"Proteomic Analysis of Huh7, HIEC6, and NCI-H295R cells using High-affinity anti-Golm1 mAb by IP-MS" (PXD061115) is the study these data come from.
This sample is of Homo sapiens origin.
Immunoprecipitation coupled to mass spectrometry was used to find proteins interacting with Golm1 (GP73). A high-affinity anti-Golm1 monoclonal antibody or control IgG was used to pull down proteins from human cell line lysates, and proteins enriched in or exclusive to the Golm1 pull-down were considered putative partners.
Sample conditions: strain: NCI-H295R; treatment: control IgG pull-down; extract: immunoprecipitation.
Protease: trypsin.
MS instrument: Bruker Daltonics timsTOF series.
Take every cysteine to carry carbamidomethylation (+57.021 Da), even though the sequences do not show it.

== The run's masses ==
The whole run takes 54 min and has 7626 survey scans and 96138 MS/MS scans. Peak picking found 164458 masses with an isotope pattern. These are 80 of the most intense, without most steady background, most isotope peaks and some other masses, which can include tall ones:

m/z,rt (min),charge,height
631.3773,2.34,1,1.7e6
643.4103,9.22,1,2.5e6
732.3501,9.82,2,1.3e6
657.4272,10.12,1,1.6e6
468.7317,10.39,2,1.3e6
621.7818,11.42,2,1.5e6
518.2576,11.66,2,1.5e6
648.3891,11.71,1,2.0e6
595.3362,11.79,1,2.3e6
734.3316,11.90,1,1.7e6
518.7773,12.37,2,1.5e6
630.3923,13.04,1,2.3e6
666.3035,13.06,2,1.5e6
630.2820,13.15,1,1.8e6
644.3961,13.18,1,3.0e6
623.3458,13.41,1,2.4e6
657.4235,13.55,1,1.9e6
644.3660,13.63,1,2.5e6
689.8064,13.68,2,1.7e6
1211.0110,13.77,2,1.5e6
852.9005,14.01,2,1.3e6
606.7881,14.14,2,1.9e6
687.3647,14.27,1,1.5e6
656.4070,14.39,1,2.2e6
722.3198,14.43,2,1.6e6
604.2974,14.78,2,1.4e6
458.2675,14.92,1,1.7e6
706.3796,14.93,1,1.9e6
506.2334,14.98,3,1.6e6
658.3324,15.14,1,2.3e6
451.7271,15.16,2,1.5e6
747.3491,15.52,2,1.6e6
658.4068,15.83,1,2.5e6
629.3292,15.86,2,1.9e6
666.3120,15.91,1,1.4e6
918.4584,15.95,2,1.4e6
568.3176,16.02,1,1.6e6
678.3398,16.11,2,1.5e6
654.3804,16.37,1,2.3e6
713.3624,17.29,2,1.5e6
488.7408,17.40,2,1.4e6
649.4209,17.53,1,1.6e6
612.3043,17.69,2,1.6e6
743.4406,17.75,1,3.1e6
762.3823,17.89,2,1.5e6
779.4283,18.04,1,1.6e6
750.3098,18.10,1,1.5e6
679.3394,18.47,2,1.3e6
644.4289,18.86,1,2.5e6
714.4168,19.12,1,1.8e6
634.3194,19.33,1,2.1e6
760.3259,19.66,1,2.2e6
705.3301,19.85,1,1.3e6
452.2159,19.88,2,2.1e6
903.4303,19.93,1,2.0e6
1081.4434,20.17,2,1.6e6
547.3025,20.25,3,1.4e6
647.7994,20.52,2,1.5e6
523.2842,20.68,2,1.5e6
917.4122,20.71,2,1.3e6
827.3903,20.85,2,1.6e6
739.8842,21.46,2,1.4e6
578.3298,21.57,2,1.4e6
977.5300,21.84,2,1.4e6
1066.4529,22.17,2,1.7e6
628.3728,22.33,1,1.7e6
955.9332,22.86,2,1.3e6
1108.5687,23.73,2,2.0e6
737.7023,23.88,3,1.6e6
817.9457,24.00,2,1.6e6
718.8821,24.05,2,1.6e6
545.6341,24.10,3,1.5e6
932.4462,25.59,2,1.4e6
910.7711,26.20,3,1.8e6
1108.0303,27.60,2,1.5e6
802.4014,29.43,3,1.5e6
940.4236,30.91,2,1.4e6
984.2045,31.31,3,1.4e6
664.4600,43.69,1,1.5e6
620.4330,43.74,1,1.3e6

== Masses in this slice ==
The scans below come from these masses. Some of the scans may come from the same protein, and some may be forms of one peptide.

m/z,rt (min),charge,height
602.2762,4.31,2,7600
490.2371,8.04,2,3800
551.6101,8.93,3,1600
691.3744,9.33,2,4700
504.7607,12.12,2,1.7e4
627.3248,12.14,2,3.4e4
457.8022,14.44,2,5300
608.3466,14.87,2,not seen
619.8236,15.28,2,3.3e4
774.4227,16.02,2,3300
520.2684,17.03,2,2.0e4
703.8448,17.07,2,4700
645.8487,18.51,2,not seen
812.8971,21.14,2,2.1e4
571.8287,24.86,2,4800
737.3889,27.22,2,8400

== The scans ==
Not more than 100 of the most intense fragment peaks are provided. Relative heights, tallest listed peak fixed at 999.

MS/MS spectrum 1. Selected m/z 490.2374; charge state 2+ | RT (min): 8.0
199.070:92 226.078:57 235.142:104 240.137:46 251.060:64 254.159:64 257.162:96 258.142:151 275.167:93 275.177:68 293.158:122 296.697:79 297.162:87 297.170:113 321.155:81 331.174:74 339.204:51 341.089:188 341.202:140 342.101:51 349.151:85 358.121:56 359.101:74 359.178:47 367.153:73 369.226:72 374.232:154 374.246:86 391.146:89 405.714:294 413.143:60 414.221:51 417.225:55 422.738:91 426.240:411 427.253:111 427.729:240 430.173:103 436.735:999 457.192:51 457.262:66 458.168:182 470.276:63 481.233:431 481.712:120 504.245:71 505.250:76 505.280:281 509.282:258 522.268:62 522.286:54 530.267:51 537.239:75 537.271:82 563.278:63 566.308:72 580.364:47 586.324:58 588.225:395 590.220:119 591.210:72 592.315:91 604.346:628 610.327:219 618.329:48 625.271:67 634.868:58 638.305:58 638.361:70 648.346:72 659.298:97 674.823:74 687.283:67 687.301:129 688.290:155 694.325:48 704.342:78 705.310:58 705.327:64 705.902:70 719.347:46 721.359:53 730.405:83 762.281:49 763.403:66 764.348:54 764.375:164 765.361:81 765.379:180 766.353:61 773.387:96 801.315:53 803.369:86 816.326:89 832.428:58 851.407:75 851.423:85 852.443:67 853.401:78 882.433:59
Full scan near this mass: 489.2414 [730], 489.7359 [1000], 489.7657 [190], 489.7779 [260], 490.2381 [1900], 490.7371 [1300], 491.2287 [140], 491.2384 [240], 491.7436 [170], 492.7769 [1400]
Peak labels: 275.167 [y2], 374.246 [y3], 505.280 [y4], 604.346 [y5], 764.375 [y6], 851.407 [y7], 705.310 [b6], 258.142 [y2-NH3], 199.070 [b2-NH3], 358.121 [b3-H2O], 359.101 [b3-NH3], 457.192 [b4-H2O], 458.168 [b4-NH3], 588.225 [b5-H2O], 687.301 [b6-H2O], 688.290 [b6-NH3], 816.326 [b7-NH3], 481.233 [parent-H2O++], 391.146 [internal CVM]
Proposed sequence: QSCVMVQK
P(correct): 99%

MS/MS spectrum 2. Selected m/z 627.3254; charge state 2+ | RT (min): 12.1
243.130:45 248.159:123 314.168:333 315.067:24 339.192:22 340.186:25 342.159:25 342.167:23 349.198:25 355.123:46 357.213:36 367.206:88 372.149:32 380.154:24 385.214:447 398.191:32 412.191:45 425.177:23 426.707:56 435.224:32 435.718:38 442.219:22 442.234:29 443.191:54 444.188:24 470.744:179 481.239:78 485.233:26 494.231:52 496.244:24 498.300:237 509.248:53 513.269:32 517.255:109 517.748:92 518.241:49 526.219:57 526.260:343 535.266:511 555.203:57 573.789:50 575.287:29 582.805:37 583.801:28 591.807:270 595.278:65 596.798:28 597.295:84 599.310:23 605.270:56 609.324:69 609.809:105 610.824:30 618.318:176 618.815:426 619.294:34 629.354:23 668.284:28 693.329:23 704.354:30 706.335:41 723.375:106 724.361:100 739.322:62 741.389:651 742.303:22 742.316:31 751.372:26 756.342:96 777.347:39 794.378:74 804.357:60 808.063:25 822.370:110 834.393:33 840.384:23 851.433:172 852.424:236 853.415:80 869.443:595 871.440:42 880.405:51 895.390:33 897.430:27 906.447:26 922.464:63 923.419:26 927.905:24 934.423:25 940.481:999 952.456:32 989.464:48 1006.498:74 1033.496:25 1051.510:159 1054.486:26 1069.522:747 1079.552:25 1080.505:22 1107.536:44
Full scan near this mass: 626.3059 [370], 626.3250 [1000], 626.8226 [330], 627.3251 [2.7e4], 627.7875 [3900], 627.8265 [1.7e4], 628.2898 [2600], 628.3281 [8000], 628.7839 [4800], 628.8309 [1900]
Peak labels: 248.159 [y2], 498.300 [y4], 741.389 [y6], 435.224 [y7++], 940.481 [y8], 470.744 [y8++], 1069.522 [y9], 535.266 [y9++], 591.807 [y10++], 314.168 [b3], 385.214 [b4], 513.269 [b5], 756.342 [b7], 869.443 [b8], 1006.498 [b9], 1107.536 [b10], 367.206 [y3-H2O], 609.324 [y5-H2O], 723.375 [y6-H2O], 724.361 [y6-NH3], 426.707 [y7-NH3++], 922.464 [y8-H2O], 1051.510 [y9-H2O], 526.260 [y9-H2O++], 582.805 [y10-H2O++], 496.244 [b5-NH3], 739.322 [b7-NH3], 851.433 [b8-H2O], 852.424 [b8-NH3], 989.464 [b9-NH3], 357.213 [a4], 618.318 [parent-H2O++], 618.815 [parent-NH3++], 372.149 [internal QNE], 481.239 [internal EIHT], 485.233 [internal QNEI], 494.231 [internal NEIH]
Proposed sequence: ALEAQNEIHTK
P(correct): 99%

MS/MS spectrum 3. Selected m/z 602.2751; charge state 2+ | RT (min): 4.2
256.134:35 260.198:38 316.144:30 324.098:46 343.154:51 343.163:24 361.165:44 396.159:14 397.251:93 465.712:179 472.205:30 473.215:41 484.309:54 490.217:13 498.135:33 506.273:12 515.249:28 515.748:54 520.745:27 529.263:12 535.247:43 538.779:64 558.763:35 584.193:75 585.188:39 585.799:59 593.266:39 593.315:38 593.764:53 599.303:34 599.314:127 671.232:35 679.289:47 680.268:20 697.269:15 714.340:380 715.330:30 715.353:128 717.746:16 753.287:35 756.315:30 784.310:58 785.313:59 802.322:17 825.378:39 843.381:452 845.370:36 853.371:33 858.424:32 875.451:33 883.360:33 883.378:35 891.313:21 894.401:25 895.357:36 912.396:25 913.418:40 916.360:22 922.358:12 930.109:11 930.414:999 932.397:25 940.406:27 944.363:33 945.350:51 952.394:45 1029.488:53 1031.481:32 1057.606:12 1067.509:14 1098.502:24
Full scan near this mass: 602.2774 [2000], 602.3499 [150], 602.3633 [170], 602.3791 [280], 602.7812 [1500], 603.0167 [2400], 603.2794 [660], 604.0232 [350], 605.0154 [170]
Peak labels: 260.198 [y2], 397.251 [y3], 599.314 [y5], 714.340 [y6], 843.381 [y7], 930.414 [y8], 465.712 [y8++], 1029.488 [y9], 515.249 [y9++], 558.763 [y10++], 361.165 [b4], 490.217 [b5], 944.363 [b9], 825.378 [y7-H2O], 912.396 [y8-H2O], 1098.502 [y10-H2O], 256.134 [b3-H2O], 343.163 [b4-H2O], 472.205 [b5-H2O], 916.360 [a9], 593.266 [parent-H2O++], 593.764 [parent-NH3++]
Proposed sequence: SSVSEDDSHLK
P(correct): 99%

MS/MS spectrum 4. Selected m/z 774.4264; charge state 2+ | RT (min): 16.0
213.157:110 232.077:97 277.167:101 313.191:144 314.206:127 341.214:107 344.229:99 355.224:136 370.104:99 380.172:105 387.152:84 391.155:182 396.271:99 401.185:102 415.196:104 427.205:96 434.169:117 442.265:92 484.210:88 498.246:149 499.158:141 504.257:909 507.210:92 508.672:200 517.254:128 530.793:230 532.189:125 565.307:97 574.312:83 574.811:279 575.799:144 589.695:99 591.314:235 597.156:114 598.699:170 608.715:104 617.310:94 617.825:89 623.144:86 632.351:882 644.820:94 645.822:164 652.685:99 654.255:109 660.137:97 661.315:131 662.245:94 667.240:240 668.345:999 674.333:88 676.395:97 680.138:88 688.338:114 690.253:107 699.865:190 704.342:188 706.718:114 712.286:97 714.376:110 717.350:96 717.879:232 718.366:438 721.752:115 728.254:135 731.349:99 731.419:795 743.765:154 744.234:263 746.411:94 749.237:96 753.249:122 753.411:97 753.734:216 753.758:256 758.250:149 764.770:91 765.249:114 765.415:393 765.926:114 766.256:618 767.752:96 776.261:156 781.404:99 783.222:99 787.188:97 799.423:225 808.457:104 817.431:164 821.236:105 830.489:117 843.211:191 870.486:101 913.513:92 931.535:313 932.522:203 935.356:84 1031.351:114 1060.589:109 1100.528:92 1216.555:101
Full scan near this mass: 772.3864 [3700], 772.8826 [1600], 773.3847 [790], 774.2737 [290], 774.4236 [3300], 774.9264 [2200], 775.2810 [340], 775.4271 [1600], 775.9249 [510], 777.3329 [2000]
Peak labels: 504.257 [y4], 632.351 [y5], 731.419 [y6], 830.489 [y7], 931.535 [y8], 1060.589 [y9], 530.793 [y9++], 574.312 [y10++], 617.825 [y11++], 668.345 [y12++], 717.879 [y13++], 213.157 [b2], 314.206 [b3], 617.310 [b6], 718.366 [b7], 817.431 [b8], 913.513 [y8-H2O], 565.307 [y10-H2O++], 799.423 [b8-H2O], 765.415 [parent-H2O++]
Proposed sequence: IVTSSETVVKPMTR
P(correct): 99%

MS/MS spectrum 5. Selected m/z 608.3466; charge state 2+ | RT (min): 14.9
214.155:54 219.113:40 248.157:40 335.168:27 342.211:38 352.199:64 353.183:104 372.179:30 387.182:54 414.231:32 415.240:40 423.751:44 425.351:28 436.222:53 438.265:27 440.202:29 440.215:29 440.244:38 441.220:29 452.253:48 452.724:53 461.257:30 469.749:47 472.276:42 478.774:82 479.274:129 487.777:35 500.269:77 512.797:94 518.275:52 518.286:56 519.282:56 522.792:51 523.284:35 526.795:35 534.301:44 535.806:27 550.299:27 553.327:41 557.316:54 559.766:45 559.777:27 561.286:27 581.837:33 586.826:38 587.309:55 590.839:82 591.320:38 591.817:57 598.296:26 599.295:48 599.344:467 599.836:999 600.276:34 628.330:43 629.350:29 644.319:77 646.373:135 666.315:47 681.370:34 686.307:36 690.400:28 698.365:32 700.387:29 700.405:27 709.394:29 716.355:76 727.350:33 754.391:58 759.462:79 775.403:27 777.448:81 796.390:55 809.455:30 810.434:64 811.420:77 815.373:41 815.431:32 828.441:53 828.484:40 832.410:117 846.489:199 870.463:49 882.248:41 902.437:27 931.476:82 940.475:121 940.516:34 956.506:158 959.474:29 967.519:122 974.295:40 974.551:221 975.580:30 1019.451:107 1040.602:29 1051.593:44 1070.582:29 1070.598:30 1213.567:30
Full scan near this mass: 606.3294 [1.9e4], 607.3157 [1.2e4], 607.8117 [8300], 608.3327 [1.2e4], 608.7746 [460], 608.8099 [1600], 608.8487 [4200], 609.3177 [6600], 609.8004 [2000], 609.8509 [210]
Peak labels: 518.286 [y4], 646.373 [y5], 759.462 [y6], 846.489 [y7], 423.751 [y7++], 974.551 [y8], 487.777 [y8++], 414.231 [b7++], 956.506 [b8], 500.269 [y4-H2O], 629.350 [y5-NH3], 828.484 [y7-H2O], 415.240 [y7-NH3++], 478.774 [y8-H2O++], 479.274 [y8-NH3++], 1070.598 [y9-NH3], 535.806 [y9-NH3++], 352.199 [b3-H2O], 353.183 [b3-NH3], 440.215 [b4-NH3], 809.455 [b7-H2O], 810.434 [b7-NH3], 469.749 [b8-H2O++], 1051.593 [b9-H2O], 526.795 [b9-NH3++], 214.155 [a2], 342.211 [a3], 599.344 [parent-H2O++], 599.836 [parent-NH3++], 372.179 [internal EEI]
Proposed sequence: QIQSLKEEIK
P(correct): 99%

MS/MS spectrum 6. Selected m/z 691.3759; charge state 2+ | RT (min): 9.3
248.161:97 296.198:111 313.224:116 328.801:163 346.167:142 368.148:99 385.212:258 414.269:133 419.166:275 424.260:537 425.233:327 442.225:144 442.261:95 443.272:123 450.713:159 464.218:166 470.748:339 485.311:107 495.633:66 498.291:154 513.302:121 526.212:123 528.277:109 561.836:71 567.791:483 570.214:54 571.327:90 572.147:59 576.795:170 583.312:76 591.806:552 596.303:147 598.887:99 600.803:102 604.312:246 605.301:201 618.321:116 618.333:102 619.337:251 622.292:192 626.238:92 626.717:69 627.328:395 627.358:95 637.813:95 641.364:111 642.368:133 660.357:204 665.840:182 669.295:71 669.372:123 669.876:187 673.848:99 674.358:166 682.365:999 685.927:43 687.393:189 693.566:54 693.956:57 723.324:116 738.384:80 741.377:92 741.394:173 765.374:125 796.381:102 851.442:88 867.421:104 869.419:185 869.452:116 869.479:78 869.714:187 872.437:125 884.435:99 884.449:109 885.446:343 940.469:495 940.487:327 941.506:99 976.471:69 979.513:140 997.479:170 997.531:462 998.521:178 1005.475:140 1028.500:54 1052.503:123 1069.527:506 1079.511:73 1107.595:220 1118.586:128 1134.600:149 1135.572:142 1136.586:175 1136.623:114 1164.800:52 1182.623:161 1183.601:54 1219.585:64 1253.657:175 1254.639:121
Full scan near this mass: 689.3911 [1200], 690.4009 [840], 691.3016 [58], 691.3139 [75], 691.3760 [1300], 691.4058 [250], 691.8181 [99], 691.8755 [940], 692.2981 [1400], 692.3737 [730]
Against scan 2, this peptide measures about 128.10 Da heavier. The peaks in common include that scan's y2, y6, y8, y8++, y9 and y10++. Moved by the same mass: that scan's b3 to 442.261 (b4 here), b5 to 641.364 (b6 here), b7 to 884.449 (b8 here), b8 to 997.531 (b9 here), b9 to 1134.600 (b10 here).
Peak labels: 248.161 [y2], 385.212 [y3], 627.358 [y5], 741.394 [y6], 869.452 [y7], 940.487 [y8], 470.748 [y8++], 1069.527 [y9], 1182.623 [y10], 591.806 [y10++], 1253.657 [y11], 627.328 [y11++], 313.224 [b3], 442.261 [b4], 513.302 [b5], 641.364 [b6], 884.449 [b8], 997.531 [b9], 1134.600 [b10], 567.791 [b10++], 618.321 [b11++], 851.442 [y7-H2O], 1052.503 [y9-NH3], 296.198 [b3-NH3], 424.260 [b4-H2O], 425.233 [b4-NH3], 738.384 [b7-NH3], 867.421 [b8-NH3], 979.513 [b9-H2O], 414.269 [a4], 485.311 [a5], 682.365 [parent-H2O++]
Proposed sequence: KALEAQNEIHTK
P(correct): 99%

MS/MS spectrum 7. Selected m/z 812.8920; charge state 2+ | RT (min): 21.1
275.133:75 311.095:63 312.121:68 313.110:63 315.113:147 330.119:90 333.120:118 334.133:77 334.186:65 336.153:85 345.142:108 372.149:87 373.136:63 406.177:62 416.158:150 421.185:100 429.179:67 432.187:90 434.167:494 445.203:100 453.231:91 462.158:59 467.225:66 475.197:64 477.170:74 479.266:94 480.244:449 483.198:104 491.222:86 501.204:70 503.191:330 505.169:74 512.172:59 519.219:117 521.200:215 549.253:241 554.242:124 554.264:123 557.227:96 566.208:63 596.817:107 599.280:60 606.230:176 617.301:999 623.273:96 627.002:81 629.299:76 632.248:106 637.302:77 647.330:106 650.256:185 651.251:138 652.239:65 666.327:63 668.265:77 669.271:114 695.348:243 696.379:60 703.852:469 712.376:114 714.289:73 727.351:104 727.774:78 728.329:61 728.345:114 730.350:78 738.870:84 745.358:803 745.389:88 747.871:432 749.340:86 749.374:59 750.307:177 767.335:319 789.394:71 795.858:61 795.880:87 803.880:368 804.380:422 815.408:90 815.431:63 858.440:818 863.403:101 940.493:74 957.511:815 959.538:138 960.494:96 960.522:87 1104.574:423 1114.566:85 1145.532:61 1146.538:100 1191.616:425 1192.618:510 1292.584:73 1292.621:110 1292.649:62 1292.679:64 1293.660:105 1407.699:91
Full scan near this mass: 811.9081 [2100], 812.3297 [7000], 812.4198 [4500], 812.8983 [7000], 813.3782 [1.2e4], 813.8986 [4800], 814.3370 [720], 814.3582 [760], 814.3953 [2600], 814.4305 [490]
Peak labels: 480.244 [y4], 617.301 [y5], 745.358 [y6], 858.440 [y7], 957.511 [y8], 1104.574 [y9], 1191.616 [y10], 1292.649 [y11], 703.852 [y12++], 333.120 [b3], 434.167 [b4], 521.200 [b5], 668.265 [b6], 767.335 [b7], 1145.532 [b10], 727.351 [y6-H2O], 728.329 [y6-NH3], 940.493 [y8-NH3], 695.348 [y12-NH3++], 315.113 [b3-H2O], 416.158 [b4-H2O], 503.191 [b5-H2O], 650.256 [b6-H2O], 750.307 [b7-NH3], 863.403 [b8-NH3], 803.880 [parent-H2O++], 804.380 [parent-NH3++], 336.153 [internal TSF], 1192.618 [y10 13C]
Proposed sequence: MSNTSFVIQHFADK
P(correct): 99%

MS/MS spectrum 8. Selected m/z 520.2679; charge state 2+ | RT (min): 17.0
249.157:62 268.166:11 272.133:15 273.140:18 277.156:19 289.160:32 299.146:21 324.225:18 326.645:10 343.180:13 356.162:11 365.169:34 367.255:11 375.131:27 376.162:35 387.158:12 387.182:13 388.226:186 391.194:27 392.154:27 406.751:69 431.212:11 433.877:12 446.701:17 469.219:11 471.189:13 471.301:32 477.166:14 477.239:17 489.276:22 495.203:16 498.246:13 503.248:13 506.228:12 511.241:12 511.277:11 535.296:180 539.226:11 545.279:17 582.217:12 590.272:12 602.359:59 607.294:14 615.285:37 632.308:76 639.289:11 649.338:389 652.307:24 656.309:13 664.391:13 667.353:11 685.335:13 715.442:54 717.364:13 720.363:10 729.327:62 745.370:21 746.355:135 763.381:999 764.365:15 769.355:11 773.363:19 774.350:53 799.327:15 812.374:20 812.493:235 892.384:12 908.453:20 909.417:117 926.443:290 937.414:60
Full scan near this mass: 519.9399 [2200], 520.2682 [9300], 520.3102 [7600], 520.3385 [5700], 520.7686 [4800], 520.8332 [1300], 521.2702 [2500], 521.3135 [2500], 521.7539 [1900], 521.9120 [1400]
Peak labels: 289.160 [y2], 388.226 [y3], 535.296 [y4], 649.338 [y5], 763.381 [y6], 926.443 [y7], 277.156 [b2], 391.194 [b3], 652.307 [b5], 272.133 [y2-NH3], 632.308 [y5-NH3], 746.355 [y6-NH3], 909.417 [y7-NH3], 249.157 [a2], 376.162 [internal NNF], 392.154 [internal YNN], 539.226 [internal YNNF]
Proposed sequence: LYNNFVNR
P(correct): 99%

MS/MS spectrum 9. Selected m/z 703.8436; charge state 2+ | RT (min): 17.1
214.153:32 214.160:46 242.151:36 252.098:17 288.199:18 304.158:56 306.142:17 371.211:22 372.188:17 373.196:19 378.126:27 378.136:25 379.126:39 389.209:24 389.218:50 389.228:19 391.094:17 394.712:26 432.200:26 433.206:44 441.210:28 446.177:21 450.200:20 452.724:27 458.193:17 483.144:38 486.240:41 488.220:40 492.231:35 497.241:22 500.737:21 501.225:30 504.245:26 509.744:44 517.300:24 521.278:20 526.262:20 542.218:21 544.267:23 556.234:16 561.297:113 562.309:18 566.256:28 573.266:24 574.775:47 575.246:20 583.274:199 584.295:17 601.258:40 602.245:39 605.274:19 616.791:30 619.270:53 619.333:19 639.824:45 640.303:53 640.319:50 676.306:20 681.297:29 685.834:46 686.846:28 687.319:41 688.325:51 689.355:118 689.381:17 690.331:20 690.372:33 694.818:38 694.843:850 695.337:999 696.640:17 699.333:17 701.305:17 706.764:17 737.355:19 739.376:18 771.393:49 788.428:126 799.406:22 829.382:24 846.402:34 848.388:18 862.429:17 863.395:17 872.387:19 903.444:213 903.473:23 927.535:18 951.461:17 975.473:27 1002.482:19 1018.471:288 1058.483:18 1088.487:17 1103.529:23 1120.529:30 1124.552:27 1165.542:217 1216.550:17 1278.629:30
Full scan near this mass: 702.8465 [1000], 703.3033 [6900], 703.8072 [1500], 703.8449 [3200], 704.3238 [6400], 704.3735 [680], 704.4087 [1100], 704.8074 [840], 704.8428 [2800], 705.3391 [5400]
Peak labels: 304.158 [y2], 433.206 [y3], 561.297 [y4], 689.355 [y5], 788.428 [y6], 394.712 [y6++], 903.444 [y7], 1018.471 [y8], 509.744 [y8++], 1165.542 [y9], 583.274 [y9++], 1278.629 [y10], 639.824 [y10++], 242.151 [b2], 389.218 [b3], 504.245 [b4], 619.270 [b5], 846.402 [b7], 1103.529 [b9], 616.791 [b10++], 544.267 [y4-NH3], 771.393 [y6-NH3], 500.737 [y8-H2O++], 501.225 [y8-NH3++], 574.775 [y9-NH3++], 371.211 [b3-H2O], 372.188 [b3-NH3], 486.240 [b4-H2O], 601.258 [b5-H2O], 602.245 [b5-NH3], 701.305 [b6-NH3], 829.382 [b7-NH3], 214.153 [a2], 694.843 [parent-H2O++], 695.337 [parent-NH3++], 378.126 [internal FDD], 640.319 [y10++ 13C]
Proposed sequence: QLFDDVQKEER
P(correct): 99%

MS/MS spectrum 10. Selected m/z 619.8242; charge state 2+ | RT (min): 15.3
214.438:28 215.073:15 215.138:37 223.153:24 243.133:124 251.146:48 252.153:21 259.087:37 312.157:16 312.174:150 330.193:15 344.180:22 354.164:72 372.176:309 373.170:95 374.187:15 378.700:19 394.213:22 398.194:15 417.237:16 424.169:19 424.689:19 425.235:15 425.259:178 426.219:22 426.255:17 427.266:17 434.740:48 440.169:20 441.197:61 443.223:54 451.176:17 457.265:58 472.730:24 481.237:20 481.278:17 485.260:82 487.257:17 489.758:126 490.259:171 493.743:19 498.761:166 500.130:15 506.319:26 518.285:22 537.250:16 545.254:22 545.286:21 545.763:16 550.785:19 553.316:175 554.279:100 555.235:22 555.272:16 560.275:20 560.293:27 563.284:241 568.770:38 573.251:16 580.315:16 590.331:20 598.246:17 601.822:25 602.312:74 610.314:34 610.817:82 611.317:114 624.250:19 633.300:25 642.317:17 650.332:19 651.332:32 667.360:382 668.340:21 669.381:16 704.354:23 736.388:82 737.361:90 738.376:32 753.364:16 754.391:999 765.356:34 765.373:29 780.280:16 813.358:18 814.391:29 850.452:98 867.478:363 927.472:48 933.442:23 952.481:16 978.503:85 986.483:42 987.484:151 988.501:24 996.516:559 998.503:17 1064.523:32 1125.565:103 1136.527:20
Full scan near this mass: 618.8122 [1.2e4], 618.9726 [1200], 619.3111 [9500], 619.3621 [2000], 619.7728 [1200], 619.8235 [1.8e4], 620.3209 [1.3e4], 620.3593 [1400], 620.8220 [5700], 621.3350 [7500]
Peak labels: 312.174 [y2], 425.259 [y3], 553.316 [y4], 667.360 [y5], 754.391 [y6], 867.478 [y7], 996.516 [y8], 498.761 [y8++], 1125.565 [y9], 563.284 [y9++], 243.133 [b2], 372.176 [b3], 485.260 [b4], 814.391 [b7], 927.472 [b8], 1064.523 [b9], 650.332 [y5-NH3], 736.388 [y6-H2O], 737.361 [y6-NH3], 850.452 [y7-NH3], 425.235 [y7-H2O++], 978.503 [y8-H2O], 489.758 [y8-H2O++], 354.164 [b3-H2O], 554.279 [b5-H2O], 215.138 [a2], 344.180 [a3], 457.265 [a4], 610.817 [parent-H2O++], 611.317 [parent-NH3++], 223.153 [internal LH-CO], 251.146 [internal LH], 443.223 [internal LSNQ]
Proposed sequence: LEELSNQLHR
P(correct): 99%

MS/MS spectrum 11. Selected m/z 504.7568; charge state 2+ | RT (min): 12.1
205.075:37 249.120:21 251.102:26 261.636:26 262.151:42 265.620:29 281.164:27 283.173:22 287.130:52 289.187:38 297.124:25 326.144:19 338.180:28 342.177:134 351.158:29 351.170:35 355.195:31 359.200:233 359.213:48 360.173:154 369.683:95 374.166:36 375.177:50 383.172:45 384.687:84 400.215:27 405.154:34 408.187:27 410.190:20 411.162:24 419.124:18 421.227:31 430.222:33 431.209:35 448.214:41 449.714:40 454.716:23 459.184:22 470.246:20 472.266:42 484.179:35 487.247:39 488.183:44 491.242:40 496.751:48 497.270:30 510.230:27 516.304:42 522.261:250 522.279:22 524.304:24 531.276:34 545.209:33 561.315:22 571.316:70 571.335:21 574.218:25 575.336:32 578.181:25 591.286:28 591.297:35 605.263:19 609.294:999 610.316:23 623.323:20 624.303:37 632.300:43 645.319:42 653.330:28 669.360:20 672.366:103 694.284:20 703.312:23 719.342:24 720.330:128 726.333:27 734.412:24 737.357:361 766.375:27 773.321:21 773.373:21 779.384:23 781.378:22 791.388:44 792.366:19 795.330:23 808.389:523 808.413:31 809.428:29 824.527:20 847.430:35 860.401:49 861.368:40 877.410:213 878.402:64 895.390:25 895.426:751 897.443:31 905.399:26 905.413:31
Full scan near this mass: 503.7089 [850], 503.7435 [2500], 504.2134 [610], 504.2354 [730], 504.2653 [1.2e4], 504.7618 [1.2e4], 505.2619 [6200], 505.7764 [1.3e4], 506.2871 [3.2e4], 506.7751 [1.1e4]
Peak labels: 262.151 [y2], 359.200 [y3], 522.261 [y4], 261.636 [y4++], 609.294 [y5], 737.357 [y6], 808.389 [y7], 895.426 [y8], 448.214 [y8++], 400.215 [b4], 487.247 [b5], 342.177 [y3-NH3], 591.286 [y5-H2O], 719.342 [y6-H2O], 720.330 [y6-NH3], 360.173 [y6-H2O++], 877.410 [y8-H2O], 878.402 [y8-NH3], 632.300 [b6-H2O], 251.102 [internal SY], 374.166 [internal SAQS]
Proposed sequence: ISAQSYPSR
P(correct): 99%

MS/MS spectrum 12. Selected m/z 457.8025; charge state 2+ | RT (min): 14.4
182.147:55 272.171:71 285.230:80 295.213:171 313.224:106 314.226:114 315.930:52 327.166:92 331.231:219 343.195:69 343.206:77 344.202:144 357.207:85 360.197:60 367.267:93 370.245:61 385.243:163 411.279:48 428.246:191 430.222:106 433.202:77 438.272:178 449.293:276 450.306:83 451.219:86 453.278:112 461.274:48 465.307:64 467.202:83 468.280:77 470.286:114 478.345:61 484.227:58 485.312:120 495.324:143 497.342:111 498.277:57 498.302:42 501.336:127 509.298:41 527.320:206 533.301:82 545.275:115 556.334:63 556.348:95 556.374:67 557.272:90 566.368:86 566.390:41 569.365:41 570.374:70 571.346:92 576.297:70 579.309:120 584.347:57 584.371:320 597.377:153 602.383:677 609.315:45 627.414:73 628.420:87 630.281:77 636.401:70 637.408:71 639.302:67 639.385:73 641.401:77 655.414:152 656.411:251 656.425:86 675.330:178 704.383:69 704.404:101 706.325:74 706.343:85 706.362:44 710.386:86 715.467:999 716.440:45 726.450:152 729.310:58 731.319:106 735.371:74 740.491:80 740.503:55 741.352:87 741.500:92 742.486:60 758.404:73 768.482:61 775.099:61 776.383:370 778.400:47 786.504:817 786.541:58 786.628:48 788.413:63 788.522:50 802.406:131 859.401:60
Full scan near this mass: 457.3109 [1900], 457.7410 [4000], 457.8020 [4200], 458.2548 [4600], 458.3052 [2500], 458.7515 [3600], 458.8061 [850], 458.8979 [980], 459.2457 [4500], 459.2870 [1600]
Peak labels: 331.231 [y3], 501.336 [y5], 602.383 [y6], 715.467 [y7], 786.504 [y8], 313.224 [b3], 485.312 [b5], 584.371 [b6], 655.414 [b7], 768.482 [b8], 385.243 [y8-NH3++], 295.213 [b3-H2O], 468.280 [b5-NH3], 566.368 [b6-H2O], 637.408 [b7-H2O], 285.230 [a3], 627.414 [a7], 740.503 [a8], 449.293 [parent-NH3++], 343.195 [internal TAVA]
Proposed sequence: KAITAVALK
P(correct): 99%

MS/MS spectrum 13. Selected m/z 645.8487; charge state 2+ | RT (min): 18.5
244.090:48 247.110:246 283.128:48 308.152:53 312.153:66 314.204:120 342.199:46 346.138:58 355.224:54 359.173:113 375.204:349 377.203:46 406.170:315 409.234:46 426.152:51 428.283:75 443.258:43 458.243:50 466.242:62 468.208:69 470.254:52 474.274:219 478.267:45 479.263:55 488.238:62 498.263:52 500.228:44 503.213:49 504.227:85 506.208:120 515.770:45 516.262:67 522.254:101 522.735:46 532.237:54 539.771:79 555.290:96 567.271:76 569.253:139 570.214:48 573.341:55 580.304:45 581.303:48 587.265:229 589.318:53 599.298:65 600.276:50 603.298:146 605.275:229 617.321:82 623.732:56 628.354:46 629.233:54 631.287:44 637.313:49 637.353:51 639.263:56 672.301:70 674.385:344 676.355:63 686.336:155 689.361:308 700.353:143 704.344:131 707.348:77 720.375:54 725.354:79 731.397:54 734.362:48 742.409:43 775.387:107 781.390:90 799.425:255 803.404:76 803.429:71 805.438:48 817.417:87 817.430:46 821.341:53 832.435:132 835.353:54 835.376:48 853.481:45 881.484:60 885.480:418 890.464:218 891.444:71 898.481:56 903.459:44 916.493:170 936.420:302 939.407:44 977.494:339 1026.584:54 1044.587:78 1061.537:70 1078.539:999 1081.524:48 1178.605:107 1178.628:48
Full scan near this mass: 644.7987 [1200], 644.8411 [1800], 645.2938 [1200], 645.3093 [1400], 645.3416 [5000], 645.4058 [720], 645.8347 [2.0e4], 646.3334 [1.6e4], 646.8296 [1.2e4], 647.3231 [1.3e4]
Compared with scan 4, this peptide measures about 257.16 Da lighter. The peaks in common include scan 4's b3, b6 and b8. Shifted by that mass: that scan's y5 to 375.204 (y3 here), y6 to 474.274 (y4 here), y7 to 573.341 (y5 here), y8 to 674.385 (y6 here), y9 to 803.429 (y7 here).
Peak labels: 247.110 [y2], 375.204 [y3], 474.274 [y4], 573.341 [y5], 674.385 [y6], 803.429 [y7], 890.464 [y8], 977.494 [y9], 1078.539 [y10], 539.771 [y10++], 589.318 [y11++], 314.204 [b3], 617.321 [b6], 817.430 [b8], 916.493 [b9], 1044.587 [b10], 580.304 [y11-H2O++], 470.254 [b5-H2O], 599.298 [b6-H2O], 700.353 [b7-H2O], 799.425 [b8-H2O], 898.481 [b9-H2O], 1026.584 [b10-H2O], 428.283 [internal TVVK]
Proposed sequence: IVTSSETVVKPM
P(correct): 99%

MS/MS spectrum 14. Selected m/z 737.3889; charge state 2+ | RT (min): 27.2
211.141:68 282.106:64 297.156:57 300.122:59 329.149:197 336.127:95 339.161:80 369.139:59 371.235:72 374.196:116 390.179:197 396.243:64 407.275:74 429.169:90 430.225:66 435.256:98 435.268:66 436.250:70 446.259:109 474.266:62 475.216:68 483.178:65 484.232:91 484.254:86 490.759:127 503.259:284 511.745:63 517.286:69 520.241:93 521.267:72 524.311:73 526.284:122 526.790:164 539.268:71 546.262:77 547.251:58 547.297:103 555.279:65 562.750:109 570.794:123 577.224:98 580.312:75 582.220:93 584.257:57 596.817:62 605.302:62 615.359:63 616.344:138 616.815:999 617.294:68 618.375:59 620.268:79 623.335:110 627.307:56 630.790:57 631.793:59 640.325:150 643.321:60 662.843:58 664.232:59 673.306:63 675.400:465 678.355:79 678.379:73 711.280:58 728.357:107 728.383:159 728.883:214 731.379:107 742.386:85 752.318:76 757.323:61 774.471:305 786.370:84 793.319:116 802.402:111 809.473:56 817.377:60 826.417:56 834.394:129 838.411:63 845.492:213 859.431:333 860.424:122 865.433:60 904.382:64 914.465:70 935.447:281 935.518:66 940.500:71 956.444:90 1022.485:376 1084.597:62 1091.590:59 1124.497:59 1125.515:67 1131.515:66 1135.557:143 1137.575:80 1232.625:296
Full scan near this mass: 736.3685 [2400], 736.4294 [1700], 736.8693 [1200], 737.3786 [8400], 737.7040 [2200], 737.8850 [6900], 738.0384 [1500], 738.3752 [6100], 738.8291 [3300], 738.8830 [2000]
Peak labels: 390.179 [y3], 503.259 [y4], 616.344 [y5], 802.402 [y7], 859.431 [y8], 430.225 [y8++], 1022.485 [y9], 511.745 [y9++], 1135.557 [y10], 1232.625 [y11], 616.815 [y11++], 615.359 [b5], 1084.597 [b10], 435.256 [b4-NH3], 728.383 [parent-H2O++], 728.883 [parent-NH3++], 435.268 [internal AIIH], 617.294 [internal PIYGDA]
Proposed sequence: QLPIYGDAIIHAY
P(correct): 99%

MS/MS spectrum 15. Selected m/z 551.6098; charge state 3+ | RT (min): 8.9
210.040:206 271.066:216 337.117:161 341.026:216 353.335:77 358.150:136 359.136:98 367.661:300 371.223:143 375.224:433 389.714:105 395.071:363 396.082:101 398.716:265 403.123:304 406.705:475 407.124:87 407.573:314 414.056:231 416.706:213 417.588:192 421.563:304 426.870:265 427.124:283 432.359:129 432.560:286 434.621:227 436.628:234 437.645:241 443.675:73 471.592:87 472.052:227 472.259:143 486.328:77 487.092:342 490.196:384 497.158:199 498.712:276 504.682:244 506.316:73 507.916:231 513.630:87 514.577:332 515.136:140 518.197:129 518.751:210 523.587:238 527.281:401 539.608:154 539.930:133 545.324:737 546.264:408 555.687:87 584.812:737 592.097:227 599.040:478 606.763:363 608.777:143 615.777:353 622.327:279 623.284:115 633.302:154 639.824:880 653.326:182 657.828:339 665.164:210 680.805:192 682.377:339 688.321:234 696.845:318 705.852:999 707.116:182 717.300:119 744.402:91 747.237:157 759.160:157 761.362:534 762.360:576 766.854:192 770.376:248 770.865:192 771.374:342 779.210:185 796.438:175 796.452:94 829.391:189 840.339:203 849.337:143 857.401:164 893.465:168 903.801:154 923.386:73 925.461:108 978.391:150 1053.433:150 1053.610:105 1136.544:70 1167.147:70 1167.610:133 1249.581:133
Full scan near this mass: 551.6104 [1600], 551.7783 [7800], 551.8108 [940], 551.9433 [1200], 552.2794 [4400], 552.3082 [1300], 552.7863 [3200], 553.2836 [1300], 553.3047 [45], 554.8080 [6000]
Peak labels: 375.224 [y3], 545.324 [y5], 682.377 [y6], 796.438 [y7], 398.716 [y7++], 925.461 [y8], 527.281 [y9++], 1167.610 [y10], 432.560 [y11+++], 705.852 [y12++], 770.376 [y13++], 857.401 [b7], 389.714 [y7-H2O++], 639.824 [y11-NH3++], 696.845 [y12-H2O++], 761.362 [y13-H2O++]
Proposed sequence: LEDQNKENHGLVEK
P(correct): 99%

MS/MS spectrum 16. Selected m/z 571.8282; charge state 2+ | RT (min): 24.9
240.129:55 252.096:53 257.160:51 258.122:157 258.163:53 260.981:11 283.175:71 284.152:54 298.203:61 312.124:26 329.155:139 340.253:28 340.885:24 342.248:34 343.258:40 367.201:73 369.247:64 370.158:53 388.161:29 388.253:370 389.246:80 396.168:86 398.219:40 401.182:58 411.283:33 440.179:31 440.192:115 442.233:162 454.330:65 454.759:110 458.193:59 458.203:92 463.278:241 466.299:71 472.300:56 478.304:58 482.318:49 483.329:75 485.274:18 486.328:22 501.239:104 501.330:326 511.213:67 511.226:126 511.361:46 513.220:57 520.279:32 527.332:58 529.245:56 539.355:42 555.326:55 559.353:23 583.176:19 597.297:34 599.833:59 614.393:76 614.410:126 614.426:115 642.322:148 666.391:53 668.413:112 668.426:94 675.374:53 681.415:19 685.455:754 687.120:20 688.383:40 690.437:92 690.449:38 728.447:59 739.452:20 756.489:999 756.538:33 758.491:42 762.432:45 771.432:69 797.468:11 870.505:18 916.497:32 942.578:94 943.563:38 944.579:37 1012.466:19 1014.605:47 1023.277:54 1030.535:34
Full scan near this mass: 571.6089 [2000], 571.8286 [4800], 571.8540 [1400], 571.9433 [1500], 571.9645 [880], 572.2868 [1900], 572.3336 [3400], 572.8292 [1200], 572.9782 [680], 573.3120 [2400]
Peak labels: 388.253 [y3], 501.330 [y4], 614.426 [y5], 685.455 [y6], 756.489 [y7], 942.578 [y8], 458.203 [b4], 529.245 [b5], 642.322 [b6], 257.160 [y2-H2O], 483.329 [y4-H2O], 668.426 [y6-NH3], 463.278 [y8-NH3++], 440.192 [b4-H2O], 511.226 [b5-H2O], 258.122 [internal AW], 369.247 [internal AAII]
Proposed sequence: EAWAAIIIQK
P(correct): 99%

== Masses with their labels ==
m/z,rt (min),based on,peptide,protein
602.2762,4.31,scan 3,SSVSEDDSHLK,MYO5C
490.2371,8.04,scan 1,QSCVMVQK,MYO5C
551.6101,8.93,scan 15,LEDQNKENHGLVEK,MYO5C
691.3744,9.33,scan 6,KALEAQNEIHTK,MYO5C
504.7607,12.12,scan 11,ISAQSYPSR,MYO5C
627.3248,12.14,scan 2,ALEAQNEIHTK,MYO5C
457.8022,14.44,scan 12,KAITAVALK,MYO5C
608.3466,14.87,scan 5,QIQSLKEEIK,MYO5C
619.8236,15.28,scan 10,LEELSNQLHR,MYO5C
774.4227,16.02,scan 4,IVTSSETVVKPMTR,MYO5C
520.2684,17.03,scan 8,LYNNFVNR,MYO5C
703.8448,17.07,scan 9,QLFDDVQKEER,MYO5C
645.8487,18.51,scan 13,IVTSSETVVKPM,MYO5C
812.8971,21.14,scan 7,MSNTSFVIQHFADK,MYO5C
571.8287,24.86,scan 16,EAWAAIIIQK,MYO5C
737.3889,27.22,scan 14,QLPIYGDAIIHAY,MYO5C

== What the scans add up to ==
- Scans 1, 2, 3, 4, 5, 6, 7, 8, 9, 10, 11, 12, 13, 14, 15 and 16: 16 peptides of Unconventional myosin-Vc (MYO5C, Q9NQX4). These scans cover residues 113-125, 346-356, 378-391, 525-532, 541-554, 681-689, 758-765, 798-816, 898-911, 996-1006, 1025-1034, 1243-1252 and 1262-1273 of its 1742 residues.